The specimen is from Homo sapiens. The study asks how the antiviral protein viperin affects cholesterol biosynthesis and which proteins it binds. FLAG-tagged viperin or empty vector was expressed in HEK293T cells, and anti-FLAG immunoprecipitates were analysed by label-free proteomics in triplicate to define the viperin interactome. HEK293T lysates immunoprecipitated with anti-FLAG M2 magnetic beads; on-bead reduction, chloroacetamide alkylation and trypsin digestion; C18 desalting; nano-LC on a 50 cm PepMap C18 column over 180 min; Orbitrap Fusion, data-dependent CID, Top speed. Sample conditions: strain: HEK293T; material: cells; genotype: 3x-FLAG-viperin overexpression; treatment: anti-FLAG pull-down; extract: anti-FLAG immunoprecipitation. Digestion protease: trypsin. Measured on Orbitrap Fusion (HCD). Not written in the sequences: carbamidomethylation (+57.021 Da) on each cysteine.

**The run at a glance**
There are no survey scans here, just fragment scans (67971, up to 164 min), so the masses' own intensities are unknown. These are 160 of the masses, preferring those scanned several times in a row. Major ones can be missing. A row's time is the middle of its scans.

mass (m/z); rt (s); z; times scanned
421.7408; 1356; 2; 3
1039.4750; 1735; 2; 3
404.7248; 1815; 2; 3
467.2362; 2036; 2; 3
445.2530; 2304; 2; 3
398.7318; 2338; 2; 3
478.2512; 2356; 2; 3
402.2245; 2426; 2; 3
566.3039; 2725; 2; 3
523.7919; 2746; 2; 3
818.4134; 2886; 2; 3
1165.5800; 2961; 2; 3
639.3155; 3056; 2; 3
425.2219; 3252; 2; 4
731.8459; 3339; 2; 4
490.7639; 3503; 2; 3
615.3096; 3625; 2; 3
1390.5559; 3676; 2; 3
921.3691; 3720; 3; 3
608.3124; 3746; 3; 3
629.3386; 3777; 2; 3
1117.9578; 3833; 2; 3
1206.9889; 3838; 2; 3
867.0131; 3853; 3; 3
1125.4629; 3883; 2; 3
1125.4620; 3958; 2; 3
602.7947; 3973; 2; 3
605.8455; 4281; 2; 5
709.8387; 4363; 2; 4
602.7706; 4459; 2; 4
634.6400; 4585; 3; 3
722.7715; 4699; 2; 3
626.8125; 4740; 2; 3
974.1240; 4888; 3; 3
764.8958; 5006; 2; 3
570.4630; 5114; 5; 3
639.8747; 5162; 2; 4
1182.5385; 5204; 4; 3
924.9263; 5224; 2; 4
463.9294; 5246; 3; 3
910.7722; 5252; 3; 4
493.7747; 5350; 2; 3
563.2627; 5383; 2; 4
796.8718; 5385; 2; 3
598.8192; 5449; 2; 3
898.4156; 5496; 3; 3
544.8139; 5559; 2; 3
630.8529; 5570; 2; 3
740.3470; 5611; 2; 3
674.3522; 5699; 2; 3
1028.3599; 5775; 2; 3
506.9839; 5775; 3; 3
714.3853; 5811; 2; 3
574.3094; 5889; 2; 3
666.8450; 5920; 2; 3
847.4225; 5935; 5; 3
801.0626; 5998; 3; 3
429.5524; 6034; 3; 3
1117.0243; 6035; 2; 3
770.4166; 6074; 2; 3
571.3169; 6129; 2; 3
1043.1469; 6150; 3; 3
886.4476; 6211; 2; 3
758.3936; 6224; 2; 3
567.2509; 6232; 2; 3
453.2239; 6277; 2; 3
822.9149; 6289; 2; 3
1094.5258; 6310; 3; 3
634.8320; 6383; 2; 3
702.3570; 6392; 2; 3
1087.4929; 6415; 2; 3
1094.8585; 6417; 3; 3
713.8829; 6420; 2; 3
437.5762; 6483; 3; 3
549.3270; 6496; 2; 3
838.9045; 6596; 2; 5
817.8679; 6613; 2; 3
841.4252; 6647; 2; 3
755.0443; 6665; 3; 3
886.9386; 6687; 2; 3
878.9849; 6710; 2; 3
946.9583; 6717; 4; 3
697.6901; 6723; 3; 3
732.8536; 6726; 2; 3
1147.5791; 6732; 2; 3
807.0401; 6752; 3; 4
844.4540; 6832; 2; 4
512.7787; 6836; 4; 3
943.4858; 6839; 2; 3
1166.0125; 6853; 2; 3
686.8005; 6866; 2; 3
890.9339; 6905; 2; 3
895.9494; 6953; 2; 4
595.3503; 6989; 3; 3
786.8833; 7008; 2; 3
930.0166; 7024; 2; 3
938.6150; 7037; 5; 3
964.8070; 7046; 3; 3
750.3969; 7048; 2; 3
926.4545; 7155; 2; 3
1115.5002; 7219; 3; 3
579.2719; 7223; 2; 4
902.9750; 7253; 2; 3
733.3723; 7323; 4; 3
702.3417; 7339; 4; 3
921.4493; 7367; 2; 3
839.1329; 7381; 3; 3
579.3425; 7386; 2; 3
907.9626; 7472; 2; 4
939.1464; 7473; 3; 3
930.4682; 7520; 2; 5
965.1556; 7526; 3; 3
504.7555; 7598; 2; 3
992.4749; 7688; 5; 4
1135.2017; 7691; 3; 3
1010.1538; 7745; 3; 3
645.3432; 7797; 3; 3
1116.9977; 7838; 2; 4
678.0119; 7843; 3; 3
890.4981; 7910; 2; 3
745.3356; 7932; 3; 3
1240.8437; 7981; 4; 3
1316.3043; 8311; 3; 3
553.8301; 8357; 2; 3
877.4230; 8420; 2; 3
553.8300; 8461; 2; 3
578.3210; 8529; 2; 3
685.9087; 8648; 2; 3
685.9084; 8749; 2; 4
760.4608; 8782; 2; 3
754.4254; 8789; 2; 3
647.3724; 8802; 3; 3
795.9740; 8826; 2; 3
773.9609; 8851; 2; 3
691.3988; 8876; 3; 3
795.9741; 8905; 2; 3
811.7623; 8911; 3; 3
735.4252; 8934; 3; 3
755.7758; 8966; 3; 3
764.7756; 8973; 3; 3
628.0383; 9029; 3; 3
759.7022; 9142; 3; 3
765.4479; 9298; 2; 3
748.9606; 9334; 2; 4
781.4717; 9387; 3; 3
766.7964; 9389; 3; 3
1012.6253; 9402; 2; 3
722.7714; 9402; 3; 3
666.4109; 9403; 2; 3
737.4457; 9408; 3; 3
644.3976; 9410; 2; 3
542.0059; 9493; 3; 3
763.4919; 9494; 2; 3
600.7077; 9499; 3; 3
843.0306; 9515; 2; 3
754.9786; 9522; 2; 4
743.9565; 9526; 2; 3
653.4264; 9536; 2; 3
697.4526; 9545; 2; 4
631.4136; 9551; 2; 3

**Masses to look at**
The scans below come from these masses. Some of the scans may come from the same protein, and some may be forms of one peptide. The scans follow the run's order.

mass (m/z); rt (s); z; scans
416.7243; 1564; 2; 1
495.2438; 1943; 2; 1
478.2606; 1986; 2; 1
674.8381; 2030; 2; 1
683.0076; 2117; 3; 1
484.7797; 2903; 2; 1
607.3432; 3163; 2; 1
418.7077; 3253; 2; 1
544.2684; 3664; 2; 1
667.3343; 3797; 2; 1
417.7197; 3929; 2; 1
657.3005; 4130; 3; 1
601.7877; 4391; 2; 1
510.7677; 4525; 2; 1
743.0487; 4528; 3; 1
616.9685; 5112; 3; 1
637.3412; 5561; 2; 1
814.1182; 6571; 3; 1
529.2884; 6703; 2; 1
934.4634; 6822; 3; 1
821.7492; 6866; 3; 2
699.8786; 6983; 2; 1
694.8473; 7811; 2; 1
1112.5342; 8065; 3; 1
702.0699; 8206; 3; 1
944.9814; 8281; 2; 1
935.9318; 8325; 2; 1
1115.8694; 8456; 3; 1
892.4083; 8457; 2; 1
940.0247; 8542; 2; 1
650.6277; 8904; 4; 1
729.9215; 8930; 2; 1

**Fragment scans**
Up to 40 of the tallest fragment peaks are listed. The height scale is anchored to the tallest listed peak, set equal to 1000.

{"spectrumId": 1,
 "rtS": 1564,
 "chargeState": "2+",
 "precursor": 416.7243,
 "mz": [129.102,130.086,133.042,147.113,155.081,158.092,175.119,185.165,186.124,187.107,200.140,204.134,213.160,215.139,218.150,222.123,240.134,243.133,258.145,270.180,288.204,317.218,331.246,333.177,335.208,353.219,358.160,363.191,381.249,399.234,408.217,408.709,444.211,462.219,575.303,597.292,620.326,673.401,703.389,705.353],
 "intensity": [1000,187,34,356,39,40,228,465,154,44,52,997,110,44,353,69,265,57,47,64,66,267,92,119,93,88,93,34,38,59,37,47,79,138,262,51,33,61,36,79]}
Labelled peaks: 129.102 y1-H2O | 130.086 y1-NH3 | 147.113 y1 | 200.140 y2-H2O | 218.150 y2 | 240.134 b2-H2O | 258.145 b2 | 333.177 y3 | 353.219 b3-H2O | 358.160 internal IED | 444.211 y4-H2O | 462.219 y4 | 575.303 y5 | 597.292 b5-H2O
Possible identities:
- EKIEDAK - 90%

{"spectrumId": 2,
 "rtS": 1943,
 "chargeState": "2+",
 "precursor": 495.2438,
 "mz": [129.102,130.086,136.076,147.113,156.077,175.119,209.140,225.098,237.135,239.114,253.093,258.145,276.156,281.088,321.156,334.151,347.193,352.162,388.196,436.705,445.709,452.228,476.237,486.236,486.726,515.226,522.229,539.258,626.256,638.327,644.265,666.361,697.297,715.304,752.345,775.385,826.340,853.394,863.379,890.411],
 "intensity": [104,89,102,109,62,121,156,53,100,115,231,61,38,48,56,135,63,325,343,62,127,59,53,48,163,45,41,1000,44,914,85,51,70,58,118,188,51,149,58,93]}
Labelled peaks: 136.076 immonium Y | 175.119 y1 | 209.140 internal HV-CO | 225.098 internal DH-CO | 237.135 internal HV | 253.093 internal DH | 321.156 y2-NH3 | 334.151 b3-H2O | 352.162 b3 | 388.196 y6^2 | 436.705 y7-H2O^2 | 445.709 y7^2 | 452.228 y3 | 486.236 prec-H2O^2 | 486.726 prec-NH3^2 | 522.229 y4-NH3 | 539.258 y4 | 638.327 y5 | 775.385 y6 | 890.411 y7
Possible identities:
- VDHVSNYR - 99%
Source protein: RNA-binding motif protein, X-linked 2 (RBMX2, Q9Y388)
Looks chimeric with: HTFEEAEK (2+), giving 147.113 y1 | 239.114 b2 | 276.156 y2 | 347.193 y3 | 476.237 y4 | 515.226 b4 | 644.265 b5 | 715.304 b6 | 752.345 y6 | 853.394 y7

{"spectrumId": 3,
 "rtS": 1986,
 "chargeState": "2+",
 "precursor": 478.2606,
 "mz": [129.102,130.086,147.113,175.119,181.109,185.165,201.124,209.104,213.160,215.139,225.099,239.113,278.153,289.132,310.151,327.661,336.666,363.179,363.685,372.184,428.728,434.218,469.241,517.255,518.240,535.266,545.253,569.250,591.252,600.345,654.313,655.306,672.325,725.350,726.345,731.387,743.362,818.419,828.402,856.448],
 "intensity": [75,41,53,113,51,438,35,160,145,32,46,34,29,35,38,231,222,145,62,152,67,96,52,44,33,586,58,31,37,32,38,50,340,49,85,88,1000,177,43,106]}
Labelled peaks: 175.119 y1 | 181.109 internal AH-CO | 185.165 a2 | 209.104 internal AH | 213.160 b2 | 239.113 internal HT | 289.132 y2-NH3 | 310.151 internal AHT | 327.661 y5-H2O^2 | 336.666 y5^2 | 363.179 y6-H2O^2 | 372.184 y6^2 | 428.728 y7^2 | 434.218 y3 | 517.255 y4-H2O | 518.240 y4-NH3 | 535.266 y4 | 654.313 y5-H2O | 672.325 y5 | 725.350 y6-H2O | 743.362 y6 | 856.448 y7
Possible identities:
- VIAHTQMR - 99%
Source protein: Large ribosomal subunit protein uL3 (RPL3, P39023)

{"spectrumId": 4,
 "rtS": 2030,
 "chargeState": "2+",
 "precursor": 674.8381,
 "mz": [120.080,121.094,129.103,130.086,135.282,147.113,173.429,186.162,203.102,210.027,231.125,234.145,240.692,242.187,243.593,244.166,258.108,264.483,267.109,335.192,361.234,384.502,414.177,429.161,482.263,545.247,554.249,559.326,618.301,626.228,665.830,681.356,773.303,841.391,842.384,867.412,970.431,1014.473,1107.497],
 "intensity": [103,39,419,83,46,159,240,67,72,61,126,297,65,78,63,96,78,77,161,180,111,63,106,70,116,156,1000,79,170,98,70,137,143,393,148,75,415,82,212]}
Labelled peaks: 120.080 immonium F | 129.103 y1-H2O | 130.086 y1-NH3 | 147.113 y1 | 234.145 y2 | 242.187 b2 | 267.109 internal HE | 335.192 y3 | 361.234 b3-H2O | 482.263 y4 | 545.247 y10-H2O^2 | 554.249 y10^2 | 618.301 y11^2 | 665.830 prec-H2O^2 | 681.356 y7 | 841.391 y8 | 867.412 b8 | 970.431 y9 | 1014.473 b9 | 1107.497 y10
Possible identities:
- LKHECGAAFTSK - 99%
Source protein: Cullin-4B (CUL4B, Q13620) (or a close relative)

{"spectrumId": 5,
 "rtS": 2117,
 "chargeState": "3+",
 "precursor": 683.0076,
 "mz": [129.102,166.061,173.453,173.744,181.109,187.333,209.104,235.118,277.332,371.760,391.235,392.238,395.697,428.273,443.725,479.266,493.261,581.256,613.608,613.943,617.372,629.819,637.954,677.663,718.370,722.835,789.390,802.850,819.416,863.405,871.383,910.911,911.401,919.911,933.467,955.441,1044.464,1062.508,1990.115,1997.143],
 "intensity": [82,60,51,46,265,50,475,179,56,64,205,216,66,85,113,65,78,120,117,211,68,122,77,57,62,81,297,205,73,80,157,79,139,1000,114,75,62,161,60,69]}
Labelled peaks: 129.102 y1-H2O | 443.725 b7^2 | 479.266 b4-H2O | 493.261 b8^2 | 629.819 y11^2 | 718.370 y6 | 722.835 b12^2 | 789.390 b6 | 819.416 y7 | 933.467 y8 | 1062.508 y9
Possible identities:
- RKPDYEPVENTDEAQKK - 90%
Source protein: ADP-ribosylation factor GTPase-activating protein 3 (ARFGAP3, Q9NP61)

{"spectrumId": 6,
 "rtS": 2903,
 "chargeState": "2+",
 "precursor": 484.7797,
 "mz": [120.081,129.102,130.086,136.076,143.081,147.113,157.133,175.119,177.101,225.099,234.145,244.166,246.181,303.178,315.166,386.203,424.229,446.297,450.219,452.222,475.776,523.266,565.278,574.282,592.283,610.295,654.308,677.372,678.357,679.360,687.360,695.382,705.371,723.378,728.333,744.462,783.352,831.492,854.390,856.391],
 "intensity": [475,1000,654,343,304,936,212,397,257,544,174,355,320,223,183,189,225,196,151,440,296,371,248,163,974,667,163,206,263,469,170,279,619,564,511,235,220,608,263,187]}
Labelled peaks: 129.102 y1-H2O | 130.086 y1-NH3 | 147.113 y1 | 225.099 b2 | 246.181 y2 | 315.166 internal SNI | 386.203 internal SNIA | 424.229 a4 | 446.297 y4 | 452.222 b4 | 475.776 prec-H2O^2 | 523.266 b5 | 592.283 b6-H2O | 610.295 b6 | 695.382 a7 | 705.371 b7-H2O | 723.378 b7 | 744.462 y7 | 831.492 y8
Possible identities:
- HSNIASLVK - 99%
Source protein: Dihydroxyacetone phosphate acyltransferase (GNPAT, O15228)

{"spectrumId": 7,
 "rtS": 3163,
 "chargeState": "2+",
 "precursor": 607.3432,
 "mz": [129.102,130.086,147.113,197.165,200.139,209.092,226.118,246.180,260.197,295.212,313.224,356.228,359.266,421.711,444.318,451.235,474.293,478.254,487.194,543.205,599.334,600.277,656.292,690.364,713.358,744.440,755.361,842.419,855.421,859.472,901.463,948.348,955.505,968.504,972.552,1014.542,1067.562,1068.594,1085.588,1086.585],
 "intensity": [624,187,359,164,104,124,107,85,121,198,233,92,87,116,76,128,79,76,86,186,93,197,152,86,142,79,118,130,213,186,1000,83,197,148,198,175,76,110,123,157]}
Labelled peaks: 129.102 y1-H2O | 130.086 y1-NH3 | 147.113 y1 | 260.197 y2 | 359.266 y3 | 474.293 y4 | 855.421 b7 | 1085.588 y9 | 1086.585 y9 M+1
Possible identities:
- KPQ[Deamidated]QKEDVLK - 45%
- KPQQ[Deamidated]KEDVLK - 40%
Source protein: Dystrophin (DMD, P11532)

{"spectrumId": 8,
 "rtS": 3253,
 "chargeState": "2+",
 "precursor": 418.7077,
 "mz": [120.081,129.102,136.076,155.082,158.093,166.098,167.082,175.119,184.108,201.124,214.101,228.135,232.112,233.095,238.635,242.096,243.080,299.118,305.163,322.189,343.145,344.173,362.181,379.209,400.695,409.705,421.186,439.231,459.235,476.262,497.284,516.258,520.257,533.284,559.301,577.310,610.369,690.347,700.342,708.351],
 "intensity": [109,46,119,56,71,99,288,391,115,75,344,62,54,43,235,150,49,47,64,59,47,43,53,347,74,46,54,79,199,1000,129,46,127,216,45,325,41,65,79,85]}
Labelled peaks: 120.081 immonium F | 155.082 internal PG | 158.093 y1-NH3 | 175.119 y1 | 232.112 a2 | 233.095 internal MT | 238.635 y4^2 | 242.096 b2-H2O | 243.080 b2-NH3 | 305.163 y2-NH3 | 322.189 y2 | 343.145 b3-H2O | 362.181 y3-NH3 | 379.209 y3 | 409.705 prec-H2O^2 | 459.235 y4-NH3 | 476.262 y4 | 559.301 y5-H2O | 577.310 y5 | 708.351 y6
Possible identities:
- QMTPGFR - 99%
Source protein: Dihydroxyacetone phosphate acyltransferase (GNPAT, O15228)

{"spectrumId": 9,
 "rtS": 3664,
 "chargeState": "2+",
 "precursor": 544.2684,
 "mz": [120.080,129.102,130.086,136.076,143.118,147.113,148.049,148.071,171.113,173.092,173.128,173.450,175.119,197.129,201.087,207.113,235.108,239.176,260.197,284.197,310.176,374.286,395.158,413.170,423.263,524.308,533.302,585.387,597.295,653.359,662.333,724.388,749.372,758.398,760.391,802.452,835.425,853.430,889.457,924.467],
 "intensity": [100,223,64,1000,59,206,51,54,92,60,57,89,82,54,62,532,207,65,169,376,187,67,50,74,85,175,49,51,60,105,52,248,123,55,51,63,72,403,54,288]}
Labelled peaks: 129.102 y1-H2O | 130.086 y1-NH3 | 136.076 immonium Y | 147.113 y1 | 173.092 internal AE-CO | 201.087 internal AE | 207.113 a2 | 235.108 b2 | 310.176 y2 | 423.263 y3 | 524.308 y4 | 724.388 y6 | 835.425 y7-H2O | 853.430 y7 | 924.467 y8
Possible identities:
- YAEAETLYK - 99%
Source protein: Kinesin light chain 4 (KLC4, Q9NSK0)

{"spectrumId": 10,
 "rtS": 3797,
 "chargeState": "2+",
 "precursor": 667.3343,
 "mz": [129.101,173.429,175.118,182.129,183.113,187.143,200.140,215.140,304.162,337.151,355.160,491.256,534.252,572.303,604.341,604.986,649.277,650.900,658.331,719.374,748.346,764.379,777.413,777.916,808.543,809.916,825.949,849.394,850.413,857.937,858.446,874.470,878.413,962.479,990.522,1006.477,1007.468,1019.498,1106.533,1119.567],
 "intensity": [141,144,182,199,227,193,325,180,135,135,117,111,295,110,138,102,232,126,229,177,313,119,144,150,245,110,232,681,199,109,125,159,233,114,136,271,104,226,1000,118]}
Labelled peaks: 175.118 y1 | 187.143 internal LT-CO | 200.140 a2 | 215.140 internal LT | 304.162 y2 | 355.160 b4-NH3 | 534.252 y4 | 649.277 y5 | 658.331 prec-H2O^2 | 748.346 y6 | 849.394 y7 | 962.479 y8 | 1019.498 y9 | 1106.533 y10
Possible identities:
- QVSGLTVDTEER - 99%
Source protein: Eukaryotic translation initiation factor 4 gamma 3 (EIF4G3, O43432)

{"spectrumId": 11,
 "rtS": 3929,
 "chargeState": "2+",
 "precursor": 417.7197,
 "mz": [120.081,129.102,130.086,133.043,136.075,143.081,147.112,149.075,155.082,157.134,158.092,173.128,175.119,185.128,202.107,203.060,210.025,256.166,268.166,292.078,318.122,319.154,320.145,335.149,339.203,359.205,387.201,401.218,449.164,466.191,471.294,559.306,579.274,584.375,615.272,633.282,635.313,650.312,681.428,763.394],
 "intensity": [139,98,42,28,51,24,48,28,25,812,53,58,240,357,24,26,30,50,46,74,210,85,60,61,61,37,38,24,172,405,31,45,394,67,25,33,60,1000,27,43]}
Labelled peaks: 133.043 immonium C(cam) | 157.134 a2 | 158.092 y1-NH3 | 175.119 y1 | 185.128 b2 | 256.166 b3 | 292.078 internal MC | 318.122 y2-NH3 | 335.149 y2 | 449.164 y3-NH3 | 466.191 y3 | 579.274 y4 | 633.282 y5-NH3 | 650.312 y5 | 763.394 y6
Possible identities:
- ALAIMCR - 99%
Source protein: Poly(U)-binding-splicing factor PUF60 (PUF60, Q9UHX1)

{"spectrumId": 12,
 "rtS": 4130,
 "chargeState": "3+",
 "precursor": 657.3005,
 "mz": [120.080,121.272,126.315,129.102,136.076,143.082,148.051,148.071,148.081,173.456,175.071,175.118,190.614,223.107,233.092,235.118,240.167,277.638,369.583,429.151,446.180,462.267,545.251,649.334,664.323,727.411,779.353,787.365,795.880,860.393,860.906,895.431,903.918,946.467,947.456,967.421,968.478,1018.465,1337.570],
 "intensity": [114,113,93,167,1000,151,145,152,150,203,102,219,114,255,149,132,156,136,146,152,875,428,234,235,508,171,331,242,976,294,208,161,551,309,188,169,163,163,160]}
Labelled peaks: 136.076 immonium Y | 175.071 internal SS | 175.118 y1 | 223.107 a2 | 233.092 b2-H2O | 462.267 y4 | 664.323 y6 | 779.353 y7 | 787.365 y14-NH3^2 | 795.880 y14^2 | 860.393 y15^2 | 903.918 y16^2 | 967.421 y9
Possible identities:
- YSEPRPWSSTDSDSSLR - 99%
Source protein: R3H domain-containing protein 1 (R3HDM1, Q15032)

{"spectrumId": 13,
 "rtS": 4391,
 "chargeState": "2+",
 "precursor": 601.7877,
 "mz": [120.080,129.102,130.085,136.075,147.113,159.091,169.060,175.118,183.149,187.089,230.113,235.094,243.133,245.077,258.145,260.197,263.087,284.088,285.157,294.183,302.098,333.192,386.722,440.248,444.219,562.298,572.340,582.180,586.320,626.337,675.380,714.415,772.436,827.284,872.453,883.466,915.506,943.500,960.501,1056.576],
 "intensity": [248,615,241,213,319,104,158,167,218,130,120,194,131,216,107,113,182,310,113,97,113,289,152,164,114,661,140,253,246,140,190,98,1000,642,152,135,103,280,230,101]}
Labelled peaks: 129.102 y1-H2O | 130.085 y1-NH3 | 147.113 y1 | 159.091 immonium W | 169.060 b2-H2O | 230.113 internal TQ | 245.077 internal DE | 284.088 b3-H2O | 302.098 b3 | 333.192 y2 | 386.722 y6^2 | 440.248 internal PITQ | 444.219 y3-NH3 | 562.298 y4 | 675.380 y5 | 772.436 y6 | 883.466 y7-H2O
Possible identities:
- EGDEPITQWK - 99%
Source protein: Spindlin-2A (SPIN2A, Q99865) (or a close relative)

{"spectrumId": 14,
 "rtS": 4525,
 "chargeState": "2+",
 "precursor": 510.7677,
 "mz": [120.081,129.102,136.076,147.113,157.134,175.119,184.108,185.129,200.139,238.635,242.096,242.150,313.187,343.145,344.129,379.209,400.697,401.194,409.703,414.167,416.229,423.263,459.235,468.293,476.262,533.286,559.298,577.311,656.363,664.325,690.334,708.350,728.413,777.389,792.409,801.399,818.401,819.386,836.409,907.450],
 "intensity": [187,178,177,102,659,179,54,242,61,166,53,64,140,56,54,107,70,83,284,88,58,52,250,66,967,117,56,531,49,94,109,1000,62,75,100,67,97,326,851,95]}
Compared with scan 8, the neutral mass is about 184.12 Da heavier. The peaks in common include scan 8's y1, y3, y4, y4^2, y5 and y6.
Labelled peaks: 120.081 immonium F | 157.134 a2 | 175.119 y1 | 185.129 b2 | 238.635 y4^2 | 242.150 internal LQ | 313.187 b3 | 379.209 y3 | 409.703 y7-H2O^2 | 459.235 y4-NH3 | 476.262 y4 | 559.298 y5-H2O | 577.311 y5 | 690.334 y6-H2O | 708.350 y6 | 818.401 y7-H2O | 819.386 y7-NH3 | 836.409 y7
Possible identities:
- ALQMTPGFR - 99%
Source protein: Dihydroxyacetone phosphate acyltransferase (GNPAT, O15228)

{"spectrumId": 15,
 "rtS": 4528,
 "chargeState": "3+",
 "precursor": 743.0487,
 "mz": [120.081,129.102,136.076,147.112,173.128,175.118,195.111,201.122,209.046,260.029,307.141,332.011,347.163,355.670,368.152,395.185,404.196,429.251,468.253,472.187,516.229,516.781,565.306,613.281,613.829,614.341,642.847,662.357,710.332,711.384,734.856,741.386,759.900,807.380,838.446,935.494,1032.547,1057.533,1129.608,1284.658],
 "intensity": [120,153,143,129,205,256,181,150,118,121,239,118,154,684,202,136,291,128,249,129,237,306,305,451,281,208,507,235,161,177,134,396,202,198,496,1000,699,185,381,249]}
Labelled peaks: 129.102 y1-H2O | 147.112 y1 | 195.111 internal PP | 368.152 b3-NH3 | 468.253 y11^2 | 516.229 b4 | 516.781 y12^2 | 565.306 y13^2 | 613.281 b5 | 613.829 y14^2 | 662.357 y15^2 | 710.332 b6 | 741.386 y9 | 807.380 b7 | 838.446 y10 | 935.494 y11 | 1032.547 y12 | 1129.608 y13
Possible identities:
- QQQMPPPPPPPPPPPPAGGTGGK - 99%
Source protein: Insulin receptor substrate 4 (IRS4, O14654)

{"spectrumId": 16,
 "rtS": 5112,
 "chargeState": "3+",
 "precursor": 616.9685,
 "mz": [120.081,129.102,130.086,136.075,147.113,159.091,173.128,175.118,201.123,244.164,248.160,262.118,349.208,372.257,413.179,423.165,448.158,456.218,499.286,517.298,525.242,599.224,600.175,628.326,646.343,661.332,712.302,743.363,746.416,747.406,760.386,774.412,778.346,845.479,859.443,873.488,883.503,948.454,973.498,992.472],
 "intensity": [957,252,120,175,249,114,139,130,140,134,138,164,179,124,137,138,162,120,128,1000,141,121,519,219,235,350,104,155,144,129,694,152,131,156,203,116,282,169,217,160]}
Labelled peaks: 120.081 immonium F | 129.102 y1-H2O | 130.086 y1-NH3 | 147.113 y1 | 248.160 y2 | 262.118 internal FN | 349.208 y3 | 456.218 b4 | 499.286 y5-H2O | 517.298 y5 | 599.224 b5-NH3 | 628.326 y6-H2O | 646.343 y6 | 712.302 b6-NH3 | 743.363 y7-NH3 | 760.386 y7 | 859.443 y8 | 973.498 y9
Possible identities:
- INNNCIFNVNEPATTK - 99%
Source protein: Dihydroxyacetone phosphate acyltransferase (GNPAT, O15228)

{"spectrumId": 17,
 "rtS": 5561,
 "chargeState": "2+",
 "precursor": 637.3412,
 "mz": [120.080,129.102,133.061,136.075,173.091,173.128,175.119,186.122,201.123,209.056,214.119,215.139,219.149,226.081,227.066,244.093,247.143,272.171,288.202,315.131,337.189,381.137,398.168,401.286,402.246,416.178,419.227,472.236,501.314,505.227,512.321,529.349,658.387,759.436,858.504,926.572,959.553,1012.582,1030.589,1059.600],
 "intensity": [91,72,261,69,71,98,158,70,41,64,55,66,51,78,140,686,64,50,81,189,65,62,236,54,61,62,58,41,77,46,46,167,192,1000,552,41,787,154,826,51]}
Labelled peaks: 173.091 internal AT | 173.128 internal TV-CO | 175.119 y1 | 201.123 internal TV | 226.081 b2-H2O | 227.066 b2-NH3 | 244.093 b2 | 288.202 y2 | 315.131 b3 | 398.168 b4-H2O | 401.286 y3 | 416.178 b4 | 472.236 internal TEQL | 512.321 y4-NH3 | 529.349 y4 | 658.387 y5 | 759.436 y6 | 858.504 y7 | 959.553 y8 | 1012.582 y9-H2O | 1030.589 y9
Possible identities:
- DQATVTEQLLR - 99%
Source protein: Dehydrodolichyl diphosphate synthase complex subunit DHDDS (DHDDS, Q86SQ9)

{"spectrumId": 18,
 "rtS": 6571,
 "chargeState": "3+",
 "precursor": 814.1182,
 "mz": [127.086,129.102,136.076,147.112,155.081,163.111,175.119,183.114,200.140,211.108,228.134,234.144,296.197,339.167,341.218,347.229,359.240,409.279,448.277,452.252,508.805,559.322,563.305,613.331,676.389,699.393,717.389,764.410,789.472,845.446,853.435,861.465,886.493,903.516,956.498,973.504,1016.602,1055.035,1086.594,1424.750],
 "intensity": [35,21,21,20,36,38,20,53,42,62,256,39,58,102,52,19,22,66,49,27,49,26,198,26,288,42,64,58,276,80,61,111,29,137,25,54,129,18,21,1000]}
Labelled peaks: none made
Possible identities: none found

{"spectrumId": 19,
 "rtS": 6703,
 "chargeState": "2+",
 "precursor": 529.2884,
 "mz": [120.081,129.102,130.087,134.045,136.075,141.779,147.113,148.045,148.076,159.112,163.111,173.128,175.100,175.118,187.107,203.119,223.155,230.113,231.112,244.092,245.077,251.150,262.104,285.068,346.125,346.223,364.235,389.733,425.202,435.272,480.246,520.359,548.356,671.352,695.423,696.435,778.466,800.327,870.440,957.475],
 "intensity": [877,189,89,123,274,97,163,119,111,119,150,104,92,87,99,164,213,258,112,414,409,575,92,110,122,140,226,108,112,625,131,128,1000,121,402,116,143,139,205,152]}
Labelled peaks: 120.081 immonium F | 134.045 y1 | 223.155 a2 | 230.113 internal TQ | 244.092 y2-H2O | 245.077 y2-NH3 | 251.150 b2 | 262.104 y2 | 346.125 y3-NH3 | 346.223 b3-H2O | 364.235 b3 | 389.733 b7-H2O^2 | 435.272 b4 | 520.359 a5 | 548.356 b5 | 695.423 b6 | 778.466 b7-H2O
Possible identities:
- HLIALFTQD - 99%
Source protein: Insulin receptor substrate 4 (IRS4, O14654)

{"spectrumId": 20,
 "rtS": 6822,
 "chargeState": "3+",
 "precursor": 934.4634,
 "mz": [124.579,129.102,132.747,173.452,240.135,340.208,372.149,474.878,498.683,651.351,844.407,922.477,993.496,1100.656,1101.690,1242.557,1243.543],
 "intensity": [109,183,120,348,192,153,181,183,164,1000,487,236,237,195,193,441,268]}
Labelled peaks: 129.102 y1-H2O | 240.135 internal PAA | 651.351 y5 | 844.407 b8 | 922.477 y8 | 993.496 y9 | 1242.557 b12
Possible identities:
- RCGTLGAQPDGEPAALAAAAAAEPPFYK isolated at M+1 - 60%
Source protein: Insulin receptor substrate 4 (IRS4, O14654), if the peptide is right

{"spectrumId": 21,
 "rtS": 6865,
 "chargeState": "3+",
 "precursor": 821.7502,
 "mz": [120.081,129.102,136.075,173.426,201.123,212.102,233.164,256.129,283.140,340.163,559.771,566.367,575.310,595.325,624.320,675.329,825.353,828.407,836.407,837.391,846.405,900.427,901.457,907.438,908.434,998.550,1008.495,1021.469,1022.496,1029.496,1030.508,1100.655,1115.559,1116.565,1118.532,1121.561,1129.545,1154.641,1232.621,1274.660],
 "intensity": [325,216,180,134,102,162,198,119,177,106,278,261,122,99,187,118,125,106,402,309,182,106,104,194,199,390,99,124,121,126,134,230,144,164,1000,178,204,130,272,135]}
Labelled peaks: 120.081 b2-H2O^2 | 129.102 y1-H2O | 136.075 immonium Y | 201.123 internal SL | 212.102 internal PN | 283.140 internal PNA | 340.163 internal PAGN | 559.771 y10^2 | 624.320 y5 | 828.407 b8-H2O | 836.407 y7 | 846.405 b8 | 907.438 y8 | 908.434 y8 M+1 | 1021.469 y9 | 1029.496 b10-NH3 | 1030.508 b10-NH3 M+1 | 1115.559 b11-H2O | 1116.565 b11-H2O M+1 | 1118.532 y10 | 1232.621 b12
Possible identities:
- KQPAGNYSLSSVLPNAPDMAQFK - 90%
Source protein: ADP-ribosylation factor GTPase-activating protein 3 (ARFGAP3, Q9NP61)

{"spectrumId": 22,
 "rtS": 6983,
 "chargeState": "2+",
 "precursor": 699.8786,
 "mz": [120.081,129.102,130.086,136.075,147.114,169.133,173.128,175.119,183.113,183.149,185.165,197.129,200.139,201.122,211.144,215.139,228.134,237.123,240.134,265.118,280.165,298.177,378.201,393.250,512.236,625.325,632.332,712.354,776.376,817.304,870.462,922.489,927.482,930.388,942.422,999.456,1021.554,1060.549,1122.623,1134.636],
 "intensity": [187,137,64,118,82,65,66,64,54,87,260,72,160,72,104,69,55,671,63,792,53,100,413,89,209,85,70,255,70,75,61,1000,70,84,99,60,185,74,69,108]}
Labelled peaks: 129.102 y1-H2O | 130.086 y1-NH3 | 136.075 immonium Y | 147.114 y1 | 169.133 internal VP-CO | 173.128 internal IS-CO | 183.113 internal IS-H2O | 183.149 internal PI-CO | 197.129 internal VP | 201.122 internal IS | 211.144 internal PI | 237.123 a2 | 265.118 b2 | 280.165 internal PIS-H2O | 298.177 internal PIS | 378.201 b3 | 512.236 y4 | 625.325 y5 | 712.354 y6 | 922.489 y8 | 1021.554 y9 | 1134.636 y10
Possible identities:
- TYLVPISISYDK - 99%
Source protein: Dihydroxyacetone phosphate acyltransferase (GNPAT, O15228)

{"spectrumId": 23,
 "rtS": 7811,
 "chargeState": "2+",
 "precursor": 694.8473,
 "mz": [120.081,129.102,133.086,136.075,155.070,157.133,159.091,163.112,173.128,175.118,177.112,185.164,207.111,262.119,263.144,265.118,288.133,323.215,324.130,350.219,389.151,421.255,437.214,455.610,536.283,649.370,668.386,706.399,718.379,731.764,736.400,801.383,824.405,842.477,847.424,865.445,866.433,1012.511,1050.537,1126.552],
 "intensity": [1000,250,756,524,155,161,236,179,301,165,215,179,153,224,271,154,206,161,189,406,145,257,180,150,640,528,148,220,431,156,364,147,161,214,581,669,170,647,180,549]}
Labelled peaks: 120.081 immonium F | 185.164 a2 | 262.119 internal FN | 263.144 y2 | 324.130 internal HAD | 350.219 b3 | 421.255 b4 | 437.214 internal HADL | 536.283 b5 | 649.370 b6 | 736.400 b7 | 847.424 b8-H2O | 865.445 b8 | 1012.511 b9 | 1126.552 b10
Possible identities:
- LVHADLSEFNML - 99%
Source protein: Serine/threonine-protein kinase RIO1 (RIOK1, Q9BRS2)

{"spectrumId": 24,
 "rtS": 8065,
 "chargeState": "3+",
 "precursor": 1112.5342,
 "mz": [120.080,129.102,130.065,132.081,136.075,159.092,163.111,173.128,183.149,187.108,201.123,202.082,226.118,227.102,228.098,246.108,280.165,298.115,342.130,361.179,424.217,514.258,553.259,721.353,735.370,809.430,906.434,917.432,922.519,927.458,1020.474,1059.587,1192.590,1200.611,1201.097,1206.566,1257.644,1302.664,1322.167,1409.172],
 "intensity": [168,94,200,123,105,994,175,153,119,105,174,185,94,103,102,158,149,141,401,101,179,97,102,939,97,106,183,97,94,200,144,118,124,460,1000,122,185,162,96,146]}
Labelled peaks: none made
Possible identities: none found

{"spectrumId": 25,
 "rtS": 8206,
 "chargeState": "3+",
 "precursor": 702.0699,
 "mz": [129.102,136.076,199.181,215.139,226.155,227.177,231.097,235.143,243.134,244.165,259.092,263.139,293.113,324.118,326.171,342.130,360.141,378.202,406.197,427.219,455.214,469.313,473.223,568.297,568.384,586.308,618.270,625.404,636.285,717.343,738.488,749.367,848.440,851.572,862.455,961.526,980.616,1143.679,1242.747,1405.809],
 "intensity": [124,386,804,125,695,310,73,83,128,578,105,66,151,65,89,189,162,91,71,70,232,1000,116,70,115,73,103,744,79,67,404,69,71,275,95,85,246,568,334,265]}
Labelled peaks: 129.102 y1-H2O | 136.076 immonium Y | 199.181 a2 | 215.139 internal TL | 226.155 y2-H2O | 227.177 b2 | 231.097 internal ET | 235.143 internal YV-CO | 243.134 internal LE | 244.165 y2 | 259.092 internal EE | 263.139 internal YV | 293.113 internal YE | 342.130 internal EET-H2O | 360.141 internal EET | 378.202 internal TLY | 406.197 internal YEL | 469.313 y4 | 473.223 internal LEET | 568.297 b5-H2O | 568.384 y5 | 586.308 b5 | 625.404 y6 | 738.488 y7 | 851.572 y8 | 862.455 b7 | 961.526 b8 | 980.616 y9 | 1143.679 y10 | 1242.747 y11 | 1405.809 y12
Possible identities:
- ILEETLYVYELLGVPKPK - 99%
Source protein: Dihydroxyacetone phosphate acyltransferase (GNPAT, O15228)

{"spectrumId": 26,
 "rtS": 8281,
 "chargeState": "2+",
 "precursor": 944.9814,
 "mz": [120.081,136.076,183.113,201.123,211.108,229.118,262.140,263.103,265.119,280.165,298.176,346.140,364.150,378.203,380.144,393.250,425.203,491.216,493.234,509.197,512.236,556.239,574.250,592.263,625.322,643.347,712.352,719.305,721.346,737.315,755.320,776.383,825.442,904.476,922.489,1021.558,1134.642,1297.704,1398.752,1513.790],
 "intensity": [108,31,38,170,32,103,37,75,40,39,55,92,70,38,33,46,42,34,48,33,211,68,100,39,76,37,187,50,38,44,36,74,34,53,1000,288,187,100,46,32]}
Relative to scan 22, the neutral mass is about 490.21 Da heavier. Recurring here: that scan's y4, y5, y6, y8, y9 and y10. Shifted by that mass: scan 22's b2 to 755.320 (b6 here).
Labelled peaks: 120.081 immonium F | 136.076 immonium Y | 201.123 a2 | 211.108 b2-H2O | 229.118 b2 | 262.140 y2 | 263.103 internal FD | 265.119 internal TY | 280.165 internal PIS-H2O | 298.176 internal PIS | 346.140 internal FDT-H2O | 364.150 internal FDT | 378.203 internal TYL | 380.144 internal DTY | 425.203 y3 | 491.216 b4 | 493.234 internal DTYL | 512.236 y4 | 574.250 b5-H2O | 592.263 b5 | 625.322 y5 | 712.352 y6 | 737.315 b6-H2O | 755.320 b6 | 825.442 y7 | 904.476 y8-H2O | 922.489 y8 | 1021.558 y9 | 1134.642 y10 | 1297.704 y11 | 1398.752 y12 | 1513.790 y13
Possible identities:
- EVFDTYLVPISISYDK - 99%
Source protein: Dihydroxyacetone phosphate acyltransferase (GNPAT, O15228)

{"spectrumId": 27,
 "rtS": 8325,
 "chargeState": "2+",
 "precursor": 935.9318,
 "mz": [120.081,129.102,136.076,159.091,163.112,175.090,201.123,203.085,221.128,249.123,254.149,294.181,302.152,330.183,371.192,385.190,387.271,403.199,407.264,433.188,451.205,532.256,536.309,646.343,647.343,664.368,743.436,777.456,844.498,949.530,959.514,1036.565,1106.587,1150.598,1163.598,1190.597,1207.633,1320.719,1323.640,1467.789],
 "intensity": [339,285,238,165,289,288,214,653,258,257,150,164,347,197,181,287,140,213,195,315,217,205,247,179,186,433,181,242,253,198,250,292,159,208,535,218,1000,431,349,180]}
Labelled peaks: 120.081 immonium F | 302.152 b3 | 387.271 y3 | 743.436 y7 | 844.498 y8 | 959.514 y9 | 1106.587 y10 | 1163.598 y11 | 1323.640 y12
Possible identities:
- GMLDMCGFDTGALDVIR - 99%
Source protein: RNA-binding protein RO60 (RO60, P10155)

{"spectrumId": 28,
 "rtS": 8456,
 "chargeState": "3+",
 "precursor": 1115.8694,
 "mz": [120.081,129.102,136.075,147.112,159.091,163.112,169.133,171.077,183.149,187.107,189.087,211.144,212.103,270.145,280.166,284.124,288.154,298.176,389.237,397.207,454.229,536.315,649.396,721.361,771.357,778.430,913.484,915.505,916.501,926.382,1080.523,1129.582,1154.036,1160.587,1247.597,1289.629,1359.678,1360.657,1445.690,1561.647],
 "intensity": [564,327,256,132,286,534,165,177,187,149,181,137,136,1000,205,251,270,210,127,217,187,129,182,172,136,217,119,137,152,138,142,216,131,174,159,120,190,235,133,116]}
Labelled peaks: 120.081 immonium F | 129.102 y1-H2O | 147.112 y1 | 159.091 immonium W | 171.077 b2-H2O | 189.087 b2 | 212.103 internal GPG | 270.145 b3-H2O | 284.124 internal PGE | 288.154 b3 | 389.237 y3 | 397.207 internal PGEL | 536.315 y4 | 649.396 y5 | 721.361 y12-NH3^2 | 778.430 y6 | 915.505 y7 | 916.501 y7 M+1 | 1160.587 y9 | 1359.678 y11
Possible identities:
- STVIGPGELWMQVDDCVVAQNMHELFLEK - 90%
Source protein: Insulin receptor substrate 4 (IRS4, O14654)

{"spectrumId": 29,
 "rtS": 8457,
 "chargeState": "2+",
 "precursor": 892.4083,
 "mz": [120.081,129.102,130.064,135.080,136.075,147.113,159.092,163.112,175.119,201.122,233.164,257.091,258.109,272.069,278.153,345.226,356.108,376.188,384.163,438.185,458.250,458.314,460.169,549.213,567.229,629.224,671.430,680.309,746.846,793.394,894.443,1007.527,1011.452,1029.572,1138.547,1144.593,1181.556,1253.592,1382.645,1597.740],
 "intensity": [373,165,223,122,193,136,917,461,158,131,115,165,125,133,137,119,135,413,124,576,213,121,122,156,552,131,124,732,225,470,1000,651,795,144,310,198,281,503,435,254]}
Labelled peaks: 129.102 y1-H2O | 147.113 y1 | 159.092 immonium W | 258.109 internal QE | 278.153 y2 | 384.163 b3-H2O | 438.185 y3 | 460.169 internal SQED | 549.213 y4-H2O | 567.229 y4 | 629.224 b5-NH3 | 680.309 y5 | 746.846 y12-H2O^2 | 793.394 y6 | 894.443 y7 | 1007.527 y8 | 1253.592 y10 | 1382.645 y11 | 1597.740 y13
Possible identities:
- WSQEDMLTLLECMK - 99%
Source protein: Nucleolar transcription factor 1 (UBTF, P17480)
Looks chimeric with: IFDLIGLPPEDDWPR (2+), giving 175.119 y1 | 376.188 b3 | 458.250 y3 | 1011.452 y8 | 1181.556 y10

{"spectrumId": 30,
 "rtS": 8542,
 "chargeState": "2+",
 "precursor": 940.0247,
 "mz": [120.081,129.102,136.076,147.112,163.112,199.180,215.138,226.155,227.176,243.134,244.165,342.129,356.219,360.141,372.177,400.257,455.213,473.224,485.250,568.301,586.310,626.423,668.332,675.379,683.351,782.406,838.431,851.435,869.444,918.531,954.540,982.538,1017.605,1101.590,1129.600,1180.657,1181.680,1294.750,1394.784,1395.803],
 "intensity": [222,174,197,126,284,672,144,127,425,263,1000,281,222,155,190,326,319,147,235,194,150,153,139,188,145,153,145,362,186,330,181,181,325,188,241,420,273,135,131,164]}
Compared with scan 25, the neutral mass is about 225.15 Da lighter. Recurring here: scan 25's b2, b5 and y2. Shifted by that mass: that scan's y6 to 400.257 (y4 here), y8 to 626.423 (y6 here), y10 to 918.531 (y8 here), y11 to 1017.605 (y9 here), y12 to 1180.657 (y10 here).
Labelled peaks: 129.102 y1-H2O | 136.076 immonium Y | 147.112 y1 | 199.180 a2 | 215.138 internal TL | 226.155 y2-H2O | 227.176 b2 | 243.134 internal LE | 244.165 y2 | 342.129 internal EET-H2O | 356.219 b3 | 360.141 internal EET | 372.177 internal LEE | 400.257 y4 | 473.224 internal LEET | 568.301 b5-H2O | 586.310 b5 | 626.423 y6 | 918.531 y8 | 1017.605 y9 | 1180.657 y10 | 1394.784 y12
Possible identities:
- ILEETLYVYELLGVPK - 99%
Source protein: Dihydroxyacetone phosphate acyltransferase (GNPAT, O15228)

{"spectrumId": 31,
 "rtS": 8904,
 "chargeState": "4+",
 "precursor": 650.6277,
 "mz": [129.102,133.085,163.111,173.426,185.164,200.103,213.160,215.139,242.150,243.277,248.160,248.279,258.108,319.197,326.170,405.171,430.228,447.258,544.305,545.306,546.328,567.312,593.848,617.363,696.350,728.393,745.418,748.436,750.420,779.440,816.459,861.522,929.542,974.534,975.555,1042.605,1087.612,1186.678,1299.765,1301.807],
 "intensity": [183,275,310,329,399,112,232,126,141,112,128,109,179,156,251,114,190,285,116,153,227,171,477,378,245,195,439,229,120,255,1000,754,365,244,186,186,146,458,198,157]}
Labelled peaks: 129.102 y1-H2O | 185.164 a2 | 200.103 internal AQ | 213.160 b2 | 242.150 internal LQ | 248.160 y2 | 258.108 internal QE | 319.197 y3 | 326.170 internal PLD | 430.228 y4-NH3 | 447.258 y4 | 546.328 y5 | 567.312 internal PLDLQ | 593.848 b11^2 | 617.363 y6 | 728.393 y7-NH3 | 745.418 y7 | 748.436 b7 | 816.459 y8 | 861.522 b8 | 929.542 y9 | 1186.678 b11 | 1299.765 b12
Possible identities:
- VLGDLHLLPLDLQELIAQAVQATK isolated at M+1 - 99%
Source protein: Dehydrodolichyl diphosphate synthase complex subunit DHDDS (DHDDS, Q86SQ9)

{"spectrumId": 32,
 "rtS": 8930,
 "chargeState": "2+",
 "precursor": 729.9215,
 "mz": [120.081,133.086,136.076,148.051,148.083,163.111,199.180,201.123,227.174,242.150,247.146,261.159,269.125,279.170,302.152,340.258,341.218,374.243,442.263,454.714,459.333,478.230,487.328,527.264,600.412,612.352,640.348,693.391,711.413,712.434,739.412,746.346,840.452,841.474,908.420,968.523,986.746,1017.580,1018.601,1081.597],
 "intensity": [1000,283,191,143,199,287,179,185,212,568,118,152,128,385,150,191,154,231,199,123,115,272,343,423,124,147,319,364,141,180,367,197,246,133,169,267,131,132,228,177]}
Labelled peaks: 120.081 immonium F | 242.150 b2 | 261.159 y2-H2O | 279.170 y2 | 341.218 b3 | 442.263 b4 | 527.264 internal PPGFQ | 640.348 internal PPGFQL | 693.391 b7 | 840.452 b8 | 968.523 b9 | 1017.580 y9 | 1081.597 b10
Possible identities:
- IQVTPPGFQLVFL - 99%
Source protein: X-ray repair cross-complementing protein 6 (XRCC6, P12956)

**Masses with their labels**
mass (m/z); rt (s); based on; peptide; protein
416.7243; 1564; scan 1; EKIEDAK; -
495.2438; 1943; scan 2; VDHVSNYR; RBMX2
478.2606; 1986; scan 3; VIAHTQMR; RPL3
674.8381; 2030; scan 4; LKHECGAAFTSK; CUL4B (or a close relative)
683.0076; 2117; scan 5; RKPDYEPVENTDEAQKK; ARFGAP3
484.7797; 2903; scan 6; HSNIASLVK; GNPAT
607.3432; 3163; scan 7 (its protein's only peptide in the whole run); KPQ[Deamidated]QKEDVLK (site uncertain); DMD (rests on one peptide)
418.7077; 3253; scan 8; QMTPGFR; GNPAT
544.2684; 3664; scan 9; YAEAETLYK; KLC4
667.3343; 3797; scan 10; QVSGLTVDTEER; EIF4G3
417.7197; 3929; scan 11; ALAIMCR; PUF60
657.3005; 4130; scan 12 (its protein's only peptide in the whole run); YSEPRPWSSTDSDSSLR; R3HDM1 (rests on one peptide)
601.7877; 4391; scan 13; EGDEPITQWK; SPIN2A (or a close relative)
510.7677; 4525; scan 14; ALQMTPGFR; GNPAT
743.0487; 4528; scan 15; QQQMPPPPPPPPPPPPAGGTGGK; IRS4
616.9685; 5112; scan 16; INNNCIFNVNEPATTK; GNPAT
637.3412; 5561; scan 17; DQATVTEQLLR; DHDDS
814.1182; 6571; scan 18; unlabelled; -
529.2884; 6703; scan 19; HLIALFTQD; IRS4
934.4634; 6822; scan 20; RCGTLGAQPDGEPAALAAAAAAEPPFYK isolated at M+1 (uncertain); IRS4, if the peptide is right
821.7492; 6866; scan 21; KQPAGNYSLSSVLPNAPDMAQFK; ARFGAP3
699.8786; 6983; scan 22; TYLVPISISYDK; GNPAT
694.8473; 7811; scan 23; LVHADLSEFNML; RIOK1
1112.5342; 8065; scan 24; unlabelled; -
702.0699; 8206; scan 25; ILEETLYVYELLGVPKPK; GNPAT
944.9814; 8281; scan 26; EVFDTYLVPISISYDK; GNPAT
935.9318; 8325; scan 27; GMLDMCGFDTGALDVIR; RO60
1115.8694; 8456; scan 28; STVIGPGELWMQVDDCVVAQNMHELFLEK; IRS4
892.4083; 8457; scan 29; WSQEDMLTLLECMK; UBTF
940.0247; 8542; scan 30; ILEETLYVYELLGVPK; GNPAT
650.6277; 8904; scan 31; VLGDLHLLPLDLQELIAQAVQATK isolated at M+1; DHDDS
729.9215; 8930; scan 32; IQVTPPGFQLVFL; XRCC6

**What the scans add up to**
- Scans 5 and 21: 2 peptides of ADP-ribosylation factor GTPase-activating protein 3 (ARFGAP3, Q9NP61). These scans cover residues 404-420 and 467-489 of its 516 residues.
- Scans 6, 8, 14, 16, 22, 25, 26 and 30: 8 peptides of Dihydroxyacetone phosphate acyltransferase (GNPAT, O15228). These scans cover residues 271-304, 442-450, 498-506 and 646-661 of its 680 residues.
- Scans 15, 19 and 28: 3 peptides of Insulin receptor substrate 4 (IRS4, O14654). These scans cover residues 166-174, 299-327 and 624-646 of its 1257 residues. Scan 20 may belong here too.
- Scans 17 and 31: 2 peptides of Dehydrodolichyl diphosphate synthase complex subunit DHDDS (DHDDS, Q86SQ9). These scans cover residues 120-143 and 273-283 of its 333 residues.